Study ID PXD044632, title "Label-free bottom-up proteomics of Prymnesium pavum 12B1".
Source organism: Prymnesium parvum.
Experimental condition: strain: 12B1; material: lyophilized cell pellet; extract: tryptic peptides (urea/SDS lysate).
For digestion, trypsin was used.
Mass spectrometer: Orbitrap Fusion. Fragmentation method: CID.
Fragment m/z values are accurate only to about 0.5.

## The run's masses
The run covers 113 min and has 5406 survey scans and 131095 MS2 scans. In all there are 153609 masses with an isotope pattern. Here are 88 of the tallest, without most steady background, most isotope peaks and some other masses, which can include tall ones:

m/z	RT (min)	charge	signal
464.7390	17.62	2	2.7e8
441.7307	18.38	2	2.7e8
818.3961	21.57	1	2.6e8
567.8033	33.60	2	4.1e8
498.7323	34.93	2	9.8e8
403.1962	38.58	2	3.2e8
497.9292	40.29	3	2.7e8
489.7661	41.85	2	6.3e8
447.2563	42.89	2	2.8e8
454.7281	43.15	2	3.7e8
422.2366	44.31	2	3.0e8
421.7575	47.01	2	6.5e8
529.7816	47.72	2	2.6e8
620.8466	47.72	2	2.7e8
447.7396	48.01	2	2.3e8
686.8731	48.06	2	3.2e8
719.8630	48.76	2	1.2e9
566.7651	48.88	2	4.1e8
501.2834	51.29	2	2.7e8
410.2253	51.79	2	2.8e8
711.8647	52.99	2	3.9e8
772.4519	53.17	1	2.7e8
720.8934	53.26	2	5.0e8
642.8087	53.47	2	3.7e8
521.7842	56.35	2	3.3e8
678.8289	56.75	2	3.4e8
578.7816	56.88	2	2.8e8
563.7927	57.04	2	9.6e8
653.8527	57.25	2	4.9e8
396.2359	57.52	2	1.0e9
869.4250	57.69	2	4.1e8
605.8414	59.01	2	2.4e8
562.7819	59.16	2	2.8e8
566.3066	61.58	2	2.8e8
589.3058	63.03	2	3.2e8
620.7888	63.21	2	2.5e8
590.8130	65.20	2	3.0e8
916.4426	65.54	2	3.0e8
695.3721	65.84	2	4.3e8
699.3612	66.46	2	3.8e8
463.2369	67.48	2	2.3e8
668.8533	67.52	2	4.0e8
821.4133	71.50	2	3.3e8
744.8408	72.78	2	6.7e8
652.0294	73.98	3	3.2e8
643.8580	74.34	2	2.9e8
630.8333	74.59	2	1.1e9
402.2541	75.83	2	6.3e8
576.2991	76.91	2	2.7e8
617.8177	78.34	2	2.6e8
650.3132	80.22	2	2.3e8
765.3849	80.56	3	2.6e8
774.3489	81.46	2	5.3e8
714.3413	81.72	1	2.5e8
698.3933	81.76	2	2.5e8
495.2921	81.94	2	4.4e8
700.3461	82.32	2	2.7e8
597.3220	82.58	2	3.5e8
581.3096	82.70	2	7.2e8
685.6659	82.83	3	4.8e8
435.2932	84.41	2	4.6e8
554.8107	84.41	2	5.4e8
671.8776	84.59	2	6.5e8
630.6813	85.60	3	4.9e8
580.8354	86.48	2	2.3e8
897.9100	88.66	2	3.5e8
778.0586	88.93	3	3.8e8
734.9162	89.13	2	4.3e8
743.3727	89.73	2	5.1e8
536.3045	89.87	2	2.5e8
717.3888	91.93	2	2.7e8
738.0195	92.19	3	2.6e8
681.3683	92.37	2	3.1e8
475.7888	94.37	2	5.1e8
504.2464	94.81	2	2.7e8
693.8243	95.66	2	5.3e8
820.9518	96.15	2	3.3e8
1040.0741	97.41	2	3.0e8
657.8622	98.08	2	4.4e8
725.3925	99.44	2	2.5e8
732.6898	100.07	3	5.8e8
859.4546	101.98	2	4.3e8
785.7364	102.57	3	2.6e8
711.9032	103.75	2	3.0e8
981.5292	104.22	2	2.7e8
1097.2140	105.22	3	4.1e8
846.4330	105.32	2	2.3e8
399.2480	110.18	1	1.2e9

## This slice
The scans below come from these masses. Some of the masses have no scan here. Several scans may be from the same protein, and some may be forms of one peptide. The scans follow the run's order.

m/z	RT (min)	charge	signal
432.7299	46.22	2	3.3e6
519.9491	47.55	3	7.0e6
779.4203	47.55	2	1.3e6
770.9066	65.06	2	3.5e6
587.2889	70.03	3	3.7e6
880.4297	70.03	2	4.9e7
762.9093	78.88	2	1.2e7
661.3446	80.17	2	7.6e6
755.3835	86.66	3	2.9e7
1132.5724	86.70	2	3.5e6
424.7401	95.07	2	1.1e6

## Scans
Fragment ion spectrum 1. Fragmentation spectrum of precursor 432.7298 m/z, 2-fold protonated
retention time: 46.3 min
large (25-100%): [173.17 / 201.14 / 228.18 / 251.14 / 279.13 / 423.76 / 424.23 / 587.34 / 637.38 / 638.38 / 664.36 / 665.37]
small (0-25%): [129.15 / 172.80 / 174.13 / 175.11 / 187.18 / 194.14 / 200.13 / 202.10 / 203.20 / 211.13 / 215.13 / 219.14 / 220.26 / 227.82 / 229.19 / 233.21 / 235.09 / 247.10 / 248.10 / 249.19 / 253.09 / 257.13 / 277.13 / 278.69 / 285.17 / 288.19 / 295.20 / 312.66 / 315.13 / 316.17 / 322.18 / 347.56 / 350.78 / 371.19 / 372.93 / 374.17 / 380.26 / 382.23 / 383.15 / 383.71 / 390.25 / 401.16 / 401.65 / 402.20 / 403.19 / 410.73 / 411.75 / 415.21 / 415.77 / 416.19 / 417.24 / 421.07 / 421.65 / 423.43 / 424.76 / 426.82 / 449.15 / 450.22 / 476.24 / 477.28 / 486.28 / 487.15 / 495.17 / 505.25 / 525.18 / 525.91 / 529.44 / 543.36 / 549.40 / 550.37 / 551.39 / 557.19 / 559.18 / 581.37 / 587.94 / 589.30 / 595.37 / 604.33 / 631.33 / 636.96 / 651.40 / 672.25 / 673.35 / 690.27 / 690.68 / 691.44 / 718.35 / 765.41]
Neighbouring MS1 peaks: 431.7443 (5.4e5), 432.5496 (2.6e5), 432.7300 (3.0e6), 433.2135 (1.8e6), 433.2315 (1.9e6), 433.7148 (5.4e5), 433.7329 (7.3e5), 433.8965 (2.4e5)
Best hit: TVDVQFR (90%)
From: Plastid lipid-associated protein/fibrillin conserved domain-containing protein (AB1Y20_010466, A0AB34IRK6)
Marked peaks: a2+ 173.17, y1+ 175.11, b2+ 201.14, a3+ 288.19, b3+ 316.17, y2+ 322.18, b4+ 415.21, prec-H2O++ 423.76, y3+ 450.22, b5-H2O+ 525.18, y4+ 549.40, y5+ 664.36, y5+ M+1 665.37, b6+ 690.27

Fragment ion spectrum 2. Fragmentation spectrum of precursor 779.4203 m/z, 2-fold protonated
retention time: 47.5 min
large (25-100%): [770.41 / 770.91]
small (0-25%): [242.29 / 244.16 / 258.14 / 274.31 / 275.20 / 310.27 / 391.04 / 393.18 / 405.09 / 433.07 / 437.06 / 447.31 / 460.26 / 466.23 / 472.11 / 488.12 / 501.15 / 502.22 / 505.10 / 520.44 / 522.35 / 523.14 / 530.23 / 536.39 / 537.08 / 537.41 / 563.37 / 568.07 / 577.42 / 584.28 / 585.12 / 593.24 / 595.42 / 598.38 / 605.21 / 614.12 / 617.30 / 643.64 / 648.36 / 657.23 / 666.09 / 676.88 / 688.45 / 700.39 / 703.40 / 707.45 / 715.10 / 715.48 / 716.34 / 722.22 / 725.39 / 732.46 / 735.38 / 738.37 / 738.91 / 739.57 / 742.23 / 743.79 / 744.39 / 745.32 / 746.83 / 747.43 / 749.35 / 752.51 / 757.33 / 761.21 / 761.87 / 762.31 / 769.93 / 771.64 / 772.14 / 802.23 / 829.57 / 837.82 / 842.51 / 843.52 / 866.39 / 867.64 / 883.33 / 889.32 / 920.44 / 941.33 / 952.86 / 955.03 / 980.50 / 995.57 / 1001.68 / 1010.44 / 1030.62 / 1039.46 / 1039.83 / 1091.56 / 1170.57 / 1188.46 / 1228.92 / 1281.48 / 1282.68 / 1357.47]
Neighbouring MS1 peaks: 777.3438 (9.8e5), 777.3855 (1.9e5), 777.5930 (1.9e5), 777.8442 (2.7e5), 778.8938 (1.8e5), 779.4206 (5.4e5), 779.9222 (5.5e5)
Best hit: QM[+15.9949]DKPILVQGGSLR (99%)
From: Beta-mannosidase (AB1Y20_017481, A0AB34JNF7)
Marked peaks: b4-H2O+ 501.15, y10++ 520.44, b5-H2O+ 598.38, y6+ 617.30, y13++ 715.48, prec-H2O++ 770.41, y8+ 829.57, b7+ 842.51, b7+ M+1 843.52, y10+ 1039.83, y12+ 1282.68

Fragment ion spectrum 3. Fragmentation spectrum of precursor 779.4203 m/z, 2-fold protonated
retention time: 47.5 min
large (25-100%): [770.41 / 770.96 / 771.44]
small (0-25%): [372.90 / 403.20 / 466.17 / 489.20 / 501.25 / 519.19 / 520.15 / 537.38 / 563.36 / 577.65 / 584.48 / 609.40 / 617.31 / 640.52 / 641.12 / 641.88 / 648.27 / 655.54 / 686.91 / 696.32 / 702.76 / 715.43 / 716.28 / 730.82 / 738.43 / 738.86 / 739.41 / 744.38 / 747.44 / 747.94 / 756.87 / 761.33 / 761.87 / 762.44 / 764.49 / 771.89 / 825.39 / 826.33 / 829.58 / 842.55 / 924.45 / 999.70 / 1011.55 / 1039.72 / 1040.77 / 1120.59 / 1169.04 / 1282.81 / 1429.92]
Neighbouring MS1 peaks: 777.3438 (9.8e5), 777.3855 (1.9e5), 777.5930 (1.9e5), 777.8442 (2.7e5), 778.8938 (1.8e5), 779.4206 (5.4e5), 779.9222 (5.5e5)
The same precursor as scan 2 and at about the same time. Shared peaks include that scan's b7+, y6+, y8+, y10+, y12+ and y13++.
Best hit: QM[+15.9949]DKPILVQGGSLR (99%)
From: Beta-mannosidase (AB1Y20_017481, A0AB34JNF7)
Marked peaks: y5+ 489.20, y6+ 617.31, y13++ 715.43, prec-H2O++ 770.41, y8+ 829.58, b7+ 842.55, y10+ 1039.72, y10+ M+1 1040.77, y12+ 1282.81

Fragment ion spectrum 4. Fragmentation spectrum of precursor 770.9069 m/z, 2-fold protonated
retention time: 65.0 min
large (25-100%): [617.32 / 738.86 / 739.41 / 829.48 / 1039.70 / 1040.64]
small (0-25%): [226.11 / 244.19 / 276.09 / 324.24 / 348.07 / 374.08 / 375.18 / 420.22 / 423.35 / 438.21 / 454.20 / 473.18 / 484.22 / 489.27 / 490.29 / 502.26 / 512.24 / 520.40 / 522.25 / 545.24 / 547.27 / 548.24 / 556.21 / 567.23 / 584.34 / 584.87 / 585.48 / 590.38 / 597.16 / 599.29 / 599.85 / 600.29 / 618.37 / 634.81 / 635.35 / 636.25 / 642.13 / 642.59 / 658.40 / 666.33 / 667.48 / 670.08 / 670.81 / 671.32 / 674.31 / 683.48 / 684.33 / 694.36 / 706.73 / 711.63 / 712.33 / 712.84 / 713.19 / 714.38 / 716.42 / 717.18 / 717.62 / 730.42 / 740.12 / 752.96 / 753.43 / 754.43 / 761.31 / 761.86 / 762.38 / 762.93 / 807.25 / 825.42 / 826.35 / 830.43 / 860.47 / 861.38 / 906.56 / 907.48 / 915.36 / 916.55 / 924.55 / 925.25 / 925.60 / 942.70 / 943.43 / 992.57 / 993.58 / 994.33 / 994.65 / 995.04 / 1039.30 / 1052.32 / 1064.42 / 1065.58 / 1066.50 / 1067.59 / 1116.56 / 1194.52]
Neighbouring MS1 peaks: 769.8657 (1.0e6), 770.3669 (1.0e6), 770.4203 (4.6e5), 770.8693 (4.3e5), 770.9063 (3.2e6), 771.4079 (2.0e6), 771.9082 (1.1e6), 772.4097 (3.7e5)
Compared with scan 2, the neutral mass is about 17.03 Da lighter. The peaks in common include that scan's y6+, y8+ and y10+. Moved by the same mass: scan 2's b7+ to 825.42.
Best hit: [-17.0265]-QM[+15.9949]DKPILVQGGSLR (99%)
From: Beta-mannosidase (AB1Y20_017481, A0AB34JNF7)
Marked peaks: b3+ 374.08, b4-H2O+ 484.22, y5+ 489.27, y5+ M+1 490.29, b4+ 502.26, y11++ 584.34, y6+ 617.32, y6+ M+1 618.37, a6+ 684.33, b6-H2O+ 694.36, b6+ 712.33, y7+ 716.42, prec-H2O++ 761.86, b7+ 825.42, b7+ M+1 826.35, y8+ 829.48, y8+ M+1 830.43, b8-H2O+ 906.56, b8+ or y9-H2O+ 924.55, y10+ 1039.70, y10+ M+1 1040.64

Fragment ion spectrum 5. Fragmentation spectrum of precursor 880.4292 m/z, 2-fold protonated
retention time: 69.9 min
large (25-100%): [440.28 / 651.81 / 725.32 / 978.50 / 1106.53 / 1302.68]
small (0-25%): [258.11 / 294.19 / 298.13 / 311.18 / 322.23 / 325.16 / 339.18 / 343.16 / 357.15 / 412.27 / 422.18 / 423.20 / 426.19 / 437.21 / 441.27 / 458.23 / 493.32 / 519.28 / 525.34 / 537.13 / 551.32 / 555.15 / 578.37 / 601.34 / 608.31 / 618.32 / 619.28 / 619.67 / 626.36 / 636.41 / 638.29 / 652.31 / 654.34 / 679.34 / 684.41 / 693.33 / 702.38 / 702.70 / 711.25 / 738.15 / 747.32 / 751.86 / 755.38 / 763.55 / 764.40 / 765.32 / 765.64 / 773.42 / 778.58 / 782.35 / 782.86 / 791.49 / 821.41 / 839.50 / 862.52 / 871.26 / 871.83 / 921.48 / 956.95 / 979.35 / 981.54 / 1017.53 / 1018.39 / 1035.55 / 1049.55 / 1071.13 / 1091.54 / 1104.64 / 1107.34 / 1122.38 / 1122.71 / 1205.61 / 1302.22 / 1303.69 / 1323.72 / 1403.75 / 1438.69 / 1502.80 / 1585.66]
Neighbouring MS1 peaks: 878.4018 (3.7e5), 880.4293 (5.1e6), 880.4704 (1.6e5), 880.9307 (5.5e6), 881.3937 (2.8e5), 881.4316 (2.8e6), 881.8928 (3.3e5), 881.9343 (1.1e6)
Best hit: EQVTPVGAGPVSSNDFR (99%)
From: Beta-mannosidase (AB1Y20_017481, A0AB34JNF7)
Marked peaks: y2+ 322.23, b3-H2O+ 339.18, b3+ 357.15, y3+ 437.21, b4-H2O+ 440.28, b4+ 458.23, y4+ 551.32, b6-H2O+ 636.41, y5+ 638.29, y13++ 651.81, b6+ 654.34, b7-H2O+ 693.33, y14++ 702.38, b7+ 711.25, y6+ 725.32, y15++ 751.86, b8-H2O+ 764.40, b8+ 782.35, b9-H2O+ 821.41, b9+ 839.50, y8+ 921.48, y9+ 978.50, y9+ M+1 979.35, b11-H2O+ 1017.53, b11-H2O+ M+1 1018.39, b11+ 1035.55, y10+ 1049.55, y11+ 1106.53, y11+ M+1 1107.34, b12+ 1122.71, y12+ 1205.61, y13+ 1302.68, y13+ M+1 1303.69, y14+ 1403.75, b15+ 1438.69, y15+ 1502.80, b16+ 1585.66

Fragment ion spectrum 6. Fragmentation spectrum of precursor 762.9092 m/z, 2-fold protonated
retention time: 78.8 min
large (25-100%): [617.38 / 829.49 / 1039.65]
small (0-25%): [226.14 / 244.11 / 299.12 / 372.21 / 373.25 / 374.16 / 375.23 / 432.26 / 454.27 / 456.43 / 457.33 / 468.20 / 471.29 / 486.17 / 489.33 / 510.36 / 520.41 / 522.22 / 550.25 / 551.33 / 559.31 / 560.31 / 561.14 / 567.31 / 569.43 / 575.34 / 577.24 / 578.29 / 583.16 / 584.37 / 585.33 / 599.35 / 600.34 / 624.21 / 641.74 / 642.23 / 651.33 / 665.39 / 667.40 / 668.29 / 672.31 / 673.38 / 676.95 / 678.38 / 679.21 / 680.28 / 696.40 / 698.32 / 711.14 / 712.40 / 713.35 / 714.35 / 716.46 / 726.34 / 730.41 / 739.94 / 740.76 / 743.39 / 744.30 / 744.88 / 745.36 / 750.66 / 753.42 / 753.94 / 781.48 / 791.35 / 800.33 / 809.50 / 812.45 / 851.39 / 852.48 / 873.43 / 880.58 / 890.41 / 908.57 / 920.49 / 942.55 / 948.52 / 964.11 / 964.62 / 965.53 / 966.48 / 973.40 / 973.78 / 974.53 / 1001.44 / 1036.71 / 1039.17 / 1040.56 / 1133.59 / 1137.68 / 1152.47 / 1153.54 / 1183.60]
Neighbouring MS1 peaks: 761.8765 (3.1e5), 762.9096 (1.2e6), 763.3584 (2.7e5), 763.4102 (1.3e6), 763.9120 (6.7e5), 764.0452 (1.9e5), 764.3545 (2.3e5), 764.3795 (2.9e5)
Relative to scan 4, the neutral mass is about 16.00 Da lighter. Recurring here: scan 4's y5+, y6+, y7+, y8+, y10+ and y11++. Shifted by that mass: that scan's b4+ to 486.17, b6+ to 696.40, b7+ to 809.50.
Best hit: [-17.0265]-QMDKPILVQGGSLR (99%)
From: Beta-mannosidase (AB1Y20_017481, A0AB34JNF7)
Marked peaks: b2-NH3+ 226.14, b4-H2O+ 468.20, b4+ 486.17, y5+ 489.33, y10++ 520.41, b5+ 583.16, y11++ 584.37, y6-H2O+ 599.35, y6+ 617.38, b6+ 696.40, y7+ 716.46, prec-H2O++ 753.94, a7+ 781.48, b7+ 809.50, y8+ 829.49, a8+ 880.58, b8+ 908.57, y9+ 942.55, b9+ 1036.71, y10+ 1039.65, y10+ M+1 1040.56

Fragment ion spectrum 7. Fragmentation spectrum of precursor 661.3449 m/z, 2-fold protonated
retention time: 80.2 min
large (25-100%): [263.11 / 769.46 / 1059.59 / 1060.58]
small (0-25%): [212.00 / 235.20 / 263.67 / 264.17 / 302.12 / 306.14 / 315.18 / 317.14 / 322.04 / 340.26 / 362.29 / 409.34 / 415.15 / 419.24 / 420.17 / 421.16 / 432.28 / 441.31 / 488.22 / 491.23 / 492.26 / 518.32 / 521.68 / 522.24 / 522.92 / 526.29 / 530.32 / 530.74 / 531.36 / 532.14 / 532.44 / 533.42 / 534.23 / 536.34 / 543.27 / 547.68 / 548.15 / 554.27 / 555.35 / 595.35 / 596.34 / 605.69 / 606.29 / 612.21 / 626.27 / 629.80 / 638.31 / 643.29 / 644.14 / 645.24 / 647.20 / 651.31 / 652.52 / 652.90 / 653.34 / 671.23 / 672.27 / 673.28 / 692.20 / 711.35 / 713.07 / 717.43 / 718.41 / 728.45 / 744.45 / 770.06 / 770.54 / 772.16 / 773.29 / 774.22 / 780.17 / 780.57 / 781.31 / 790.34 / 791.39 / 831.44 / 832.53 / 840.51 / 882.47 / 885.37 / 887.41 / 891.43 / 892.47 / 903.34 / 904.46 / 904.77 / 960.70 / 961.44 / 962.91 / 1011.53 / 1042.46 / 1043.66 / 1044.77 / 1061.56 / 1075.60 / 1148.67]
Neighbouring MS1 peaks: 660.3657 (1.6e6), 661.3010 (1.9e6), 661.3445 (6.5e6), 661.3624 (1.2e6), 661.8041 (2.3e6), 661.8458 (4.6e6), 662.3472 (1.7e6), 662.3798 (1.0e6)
Best hit: VYVENGQLRPF (99%)
From: Beta-mannosidase (AB1Y20_017481, A0AB34JNF7)
Marked peaks: a2+ 235.20, y2+ or b2+ 263.11, b3+ 362.29, y3+ 419.24, b4+ 491.23, b4+ M+1 492.26, y9++ or b9++ 530.74, y4+ 532.44, prec-H2O++ 652.52, y6+ 717.43, b7+ 790.34, y7+ 831.44, y9+ or b9+ 1059.59

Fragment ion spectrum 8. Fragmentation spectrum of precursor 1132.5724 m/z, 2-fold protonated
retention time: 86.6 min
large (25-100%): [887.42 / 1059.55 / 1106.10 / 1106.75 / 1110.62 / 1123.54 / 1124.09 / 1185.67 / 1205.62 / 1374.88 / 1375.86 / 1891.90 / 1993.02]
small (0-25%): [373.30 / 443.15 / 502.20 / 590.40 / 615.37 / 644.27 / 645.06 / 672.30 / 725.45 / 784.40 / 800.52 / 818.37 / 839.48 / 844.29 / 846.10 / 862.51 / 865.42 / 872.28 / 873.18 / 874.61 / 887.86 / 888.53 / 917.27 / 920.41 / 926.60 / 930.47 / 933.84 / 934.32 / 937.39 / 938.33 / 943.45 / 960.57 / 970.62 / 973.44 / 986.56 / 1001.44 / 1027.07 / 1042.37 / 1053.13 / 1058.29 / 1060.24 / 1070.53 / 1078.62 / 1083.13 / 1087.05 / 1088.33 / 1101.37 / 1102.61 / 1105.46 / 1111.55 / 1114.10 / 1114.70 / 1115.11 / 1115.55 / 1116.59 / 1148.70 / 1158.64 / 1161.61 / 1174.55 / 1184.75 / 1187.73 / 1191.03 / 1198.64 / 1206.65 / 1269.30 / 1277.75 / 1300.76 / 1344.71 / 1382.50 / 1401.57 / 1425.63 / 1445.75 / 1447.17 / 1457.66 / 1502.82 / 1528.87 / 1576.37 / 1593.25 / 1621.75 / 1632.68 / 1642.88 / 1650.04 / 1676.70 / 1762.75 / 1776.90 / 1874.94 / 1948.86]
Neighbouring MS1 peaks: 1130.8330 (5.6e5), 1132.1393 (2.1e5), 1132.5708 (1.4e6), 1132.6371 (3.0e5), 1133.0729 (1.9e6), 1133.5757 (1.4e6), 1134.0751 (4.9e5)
Best hit: VYVENGQLRPFSC[+57.0215]VIETPR (99%)
From: Beta-mannosidase (AB1Y20_017481, A0AB34JNF7)
Marked peaks: y3+ 373.30, y4+ 502.20, y5+ 615.37, b6-H2O+ 644.27, y7+ 874.61, y15++ 887.42, y17++ 1001.44, b9+ 1059.55, y18++ 1083.13, prec-H2O++ 1123.54, y10+ 1205.62, y10+ M+1 1206.65, y11-NH3+ 1344.71, a14+ 1621.75, b14-NH3+ 1632.68, y14-NH3+ 1642.88, b15+ 1762.75, b16-NH3+ 1874.94, b16+ 1891.90, b17+ 1993.02

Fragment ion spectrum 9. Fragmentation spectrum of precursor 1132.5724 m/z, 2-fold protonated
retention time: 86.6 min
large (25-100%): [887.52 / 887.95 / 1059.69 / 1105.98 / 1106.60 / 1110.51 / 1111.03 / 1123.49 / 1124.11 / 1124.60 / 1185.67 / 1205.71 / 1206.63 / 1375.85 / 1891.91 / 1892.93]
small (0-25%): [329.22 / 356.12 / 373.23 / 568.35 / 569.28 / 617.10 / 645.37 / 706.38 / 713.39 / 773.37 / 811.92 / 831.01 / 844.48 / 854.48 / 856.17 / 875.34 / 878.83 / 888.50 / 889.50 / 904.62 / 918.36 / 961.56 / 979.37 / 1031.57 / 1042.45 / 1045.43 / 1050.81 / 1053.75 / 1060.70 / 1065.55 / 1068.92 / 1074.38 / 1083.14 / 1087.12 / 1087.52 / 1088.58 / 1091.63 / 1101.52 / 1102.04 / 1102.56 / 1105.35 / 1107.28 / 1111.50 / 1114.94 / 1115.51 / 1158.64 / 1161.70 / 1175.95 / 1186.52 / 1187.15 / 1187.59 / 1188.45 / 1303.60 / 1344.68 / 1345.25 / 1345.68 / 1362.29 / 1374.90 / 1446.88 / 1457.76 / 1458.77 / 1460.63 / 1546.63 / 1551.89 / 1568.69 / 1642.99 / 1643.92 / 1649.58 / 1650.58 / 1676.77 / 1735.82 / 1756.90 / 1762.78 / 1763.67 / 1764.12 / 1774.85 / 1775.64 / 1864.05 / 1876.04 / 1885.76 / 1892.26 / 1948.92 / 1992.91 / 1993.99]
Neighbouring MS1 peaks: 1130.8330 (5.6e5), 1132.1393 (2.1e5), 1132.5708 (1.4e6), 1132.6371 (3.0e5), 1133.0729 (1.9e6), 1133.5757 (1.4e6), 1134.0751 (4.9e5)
Same precursor as scan 8 and at about the same time. Recurring here: that scan's b9+, b15+, b16+, b17+, y3+, y10+, y15++ and y18++.
Best hit: VYVENGQLRPFSC[+57.0215]VIETPR (99%)
From: Beta-mannosidase (AB1Y20_017481, A0AB34JNF7)
Marked peaks: y3-NH3+ 356.12, y3+ 373.23, b6-NH3+ 645.37, b7-NH3+ 773.37, a8+ 875.34, y15++ 887.52, y8+ 961.56, a9+ 1031.57, b9-NH3+ 1042.45, b9+ 1059.69, b9+ M+1 1060.70, y18++ 1083.14, y9-NH3+ 1091.63, prec-H2O++ 1123.49, y10+ 1205.71, y10+ M+1 1206.63, b11+ 1303.60, y11-NH3+ 1344.68, y12-NH3+ 1457.76, y12-NH3+ M+1 1458.77, y14-NH3+ 1642.99, y15-NH3+ 1756.90, b15+ 1762.78, b15+ M+1 1763.67, a16+ 1864.05, b16+ 1891.91, b17+ 1992.91, b17+ M+1 1993.99

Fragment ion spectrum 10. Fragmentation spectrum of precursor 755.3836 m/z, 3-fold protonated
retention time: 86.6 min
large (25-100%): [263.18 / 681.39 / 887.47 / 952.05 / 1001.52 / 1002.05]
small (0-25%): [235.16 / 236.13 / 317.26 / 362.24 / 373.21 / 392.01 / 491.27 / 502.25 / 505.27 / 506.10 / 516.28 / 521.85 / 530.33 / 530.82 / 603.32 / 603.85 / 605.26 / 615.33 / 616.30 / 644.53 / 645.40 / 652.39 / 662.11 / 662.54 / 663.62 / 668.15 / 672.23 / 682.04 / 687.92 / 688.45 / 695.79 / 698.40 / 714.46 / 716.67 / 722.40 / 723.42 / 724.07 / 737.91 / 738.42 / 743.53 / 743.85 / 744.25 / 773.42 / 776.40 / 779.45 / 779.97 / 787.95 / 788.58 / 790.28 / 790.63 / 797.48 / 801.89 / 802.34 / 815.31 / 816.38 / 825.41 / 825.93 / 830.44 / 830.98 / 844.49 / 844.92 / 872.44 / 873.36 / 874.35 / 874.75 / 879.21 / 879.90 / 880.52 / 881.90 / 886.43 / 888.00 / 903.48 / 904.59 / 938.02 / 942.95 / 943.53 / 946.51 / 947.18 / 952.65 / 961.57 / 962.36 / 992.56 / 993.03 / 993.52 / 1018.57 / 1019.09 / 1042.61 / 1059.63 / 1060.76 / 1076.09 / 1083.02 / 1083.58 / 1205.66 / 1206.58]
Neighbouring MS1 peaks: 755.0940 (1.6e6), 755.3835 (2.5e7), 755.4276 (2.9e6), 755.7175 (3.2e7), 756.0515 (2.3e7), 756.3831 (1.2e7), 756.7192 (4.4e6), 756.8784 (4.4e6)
The same neutral mass as scan 8, at another charge and at about the same time. Recurring here: that scan's b9+, y3+, y4+, y5+, y10+, y15++, y17++ and y18++.
Best hit: VYVENGQLRPFSC[+57.0215]VIETPR (99%)
From: Beta-mannosidase (AB1Y20_017481, A0AB34JNF7)
Marked peaks: a2+ 235.16, b2+ 263.18, b3+ 362.24, y3+ 373.21, b4+ 491.27, y4+ 502.25, b9++ 530.33, y10++ 603.32, b5+ 605.26, y5+ 615.33, y5+ M+1 616.30, b11++ 652.39, y17+++ 668.15, y11++ 681.39, y6+ 714.46, y12++ 737.91, b7-NH3+ 773.42, y13++ 801.89, b14++ 825.41, y14++ 830.44, b8-NH3+ 886.43, y15++ 887.47, b8+ 903.48, b8+ M+1 904.59, y16++ 952.05, y8+ 961.57, y17++ 1001.52, b9-NH3+ 1042.61, b9+ 1059.63, b9+ M+1 1060.76, y18++ 1083.02, y10+ 1205.66, y10+ M+1 1206.58

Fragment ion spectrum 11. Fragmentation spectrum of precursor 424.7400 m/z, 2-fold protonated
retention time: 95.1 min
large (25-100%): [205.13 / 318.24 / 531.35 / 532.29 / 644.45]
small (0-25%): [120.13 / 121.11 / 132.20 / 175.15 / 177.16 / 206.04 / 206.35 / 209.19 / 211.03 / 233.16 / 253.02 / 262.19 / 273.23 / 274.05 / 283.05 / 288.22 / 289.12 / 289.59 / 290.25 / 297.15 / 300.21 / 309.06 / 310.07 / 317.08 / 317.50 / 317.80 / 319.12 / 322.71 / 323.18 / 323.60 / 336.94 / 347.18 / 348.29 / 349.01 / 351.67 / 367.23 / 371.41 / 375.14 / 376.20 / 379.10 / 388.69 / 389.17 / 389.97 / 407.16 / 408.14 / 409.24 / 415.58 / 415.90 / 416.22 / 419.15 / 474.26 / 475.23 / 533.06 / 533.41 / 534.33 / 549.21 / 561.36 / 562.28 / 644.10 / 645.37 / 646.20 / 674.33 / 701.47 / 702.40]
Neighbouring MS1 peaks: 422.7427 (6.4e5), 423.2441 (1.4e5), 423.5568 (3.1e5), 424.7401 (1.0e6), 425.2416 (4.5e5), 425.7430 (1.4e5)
Best hit: FGIGWLR (99%)
From: Plastid lipid-associated protein/fibrillin conserved domain-containing protein (AB1Y20_010466, A0AB34IRK6)
Marked peaks: y1+ 175.15, a2+ 177.16, b2+ 205.13, y2+ 288.22, a3+ 290.25, b3+ 318.24, y5++ 322.71, a4+ 347.18, b4+ 375.14, prec-H2O++ 415.90, y3+ 474.26, y4+ 531.35, y4+ M+1 532.29, b5+ 561.36, b5+ M+1 562.28, y5+ 644.45, y5+ M+1 645.37, b6+ 674.33, y6+ 701.47

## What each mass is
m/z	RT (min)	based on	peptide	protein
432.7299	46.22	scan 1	TVDVQFR	Plastid lipid-associated protein/fibrillin conserved domain-containing protein (A0AB34IRK6)
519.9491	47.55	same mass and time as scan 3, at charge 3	QM[+15.9949]DKPILVQGGSLR	Beta-mannosidase (A0AB34JNF7)
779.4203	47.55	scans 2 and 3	QM[+15.9949]DKPILVQGGSLR	Beta-mannosidase (A0AB34JNF7)
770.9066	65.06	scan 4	[-17.0265]-QM[+15.9949]DKPILVQGGSLR	Beta-mannosidase (A0AB34JNF7)
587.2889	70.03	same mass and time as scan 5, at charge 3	EQVTPVGAGPVSSNDFR	Beta-mannosidase (A0AB34JNF7)
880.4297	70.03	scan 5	EQVTPVGAGPVSSNDFR	Beta-mannosidase (A0AB34JNF7)
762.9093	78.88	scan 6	[-17.0265]-QMDKPILVQGGSLR	Beta-mannosidase (A0AB34JNF7)
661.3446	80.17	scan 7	VYVENGQLRPF	Beta-mannosidase (A0AB34JNF7)
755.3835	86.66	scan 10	VYVENGQLRPFSC[+57.0215]VIETPR	Beta-mannosidase (A0AB34JNF7)
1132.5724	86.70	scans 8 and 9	VYVENGQLRPFSC[+57.0215]VIETPR	Beta-mannosidase (A0AB34JNF7)
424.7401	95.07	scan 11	FGIGWLR	Plastid lipid-associated protein/fibrillin conserved domain-containing protein (A0AB34IRK6)

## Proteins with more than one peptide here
- Scans 1 and 11: 2 peptides of Plastid lipid-associated protein/fibrillin conserved domain-containing protein (AB1Y20_010466, A0AB34IRK6). These scans cover residues 168-174 and 176-182 of its 223 residues.
- Scans 2, 3, 4, 5, 6, 7, 8, 9 and 10: 4 peptides of Beta-mannosidase (AB1Y20_017481, A0AB34JNF7). These scans cover residues 23-39, 49-62 and 104-122 of its 272 residues.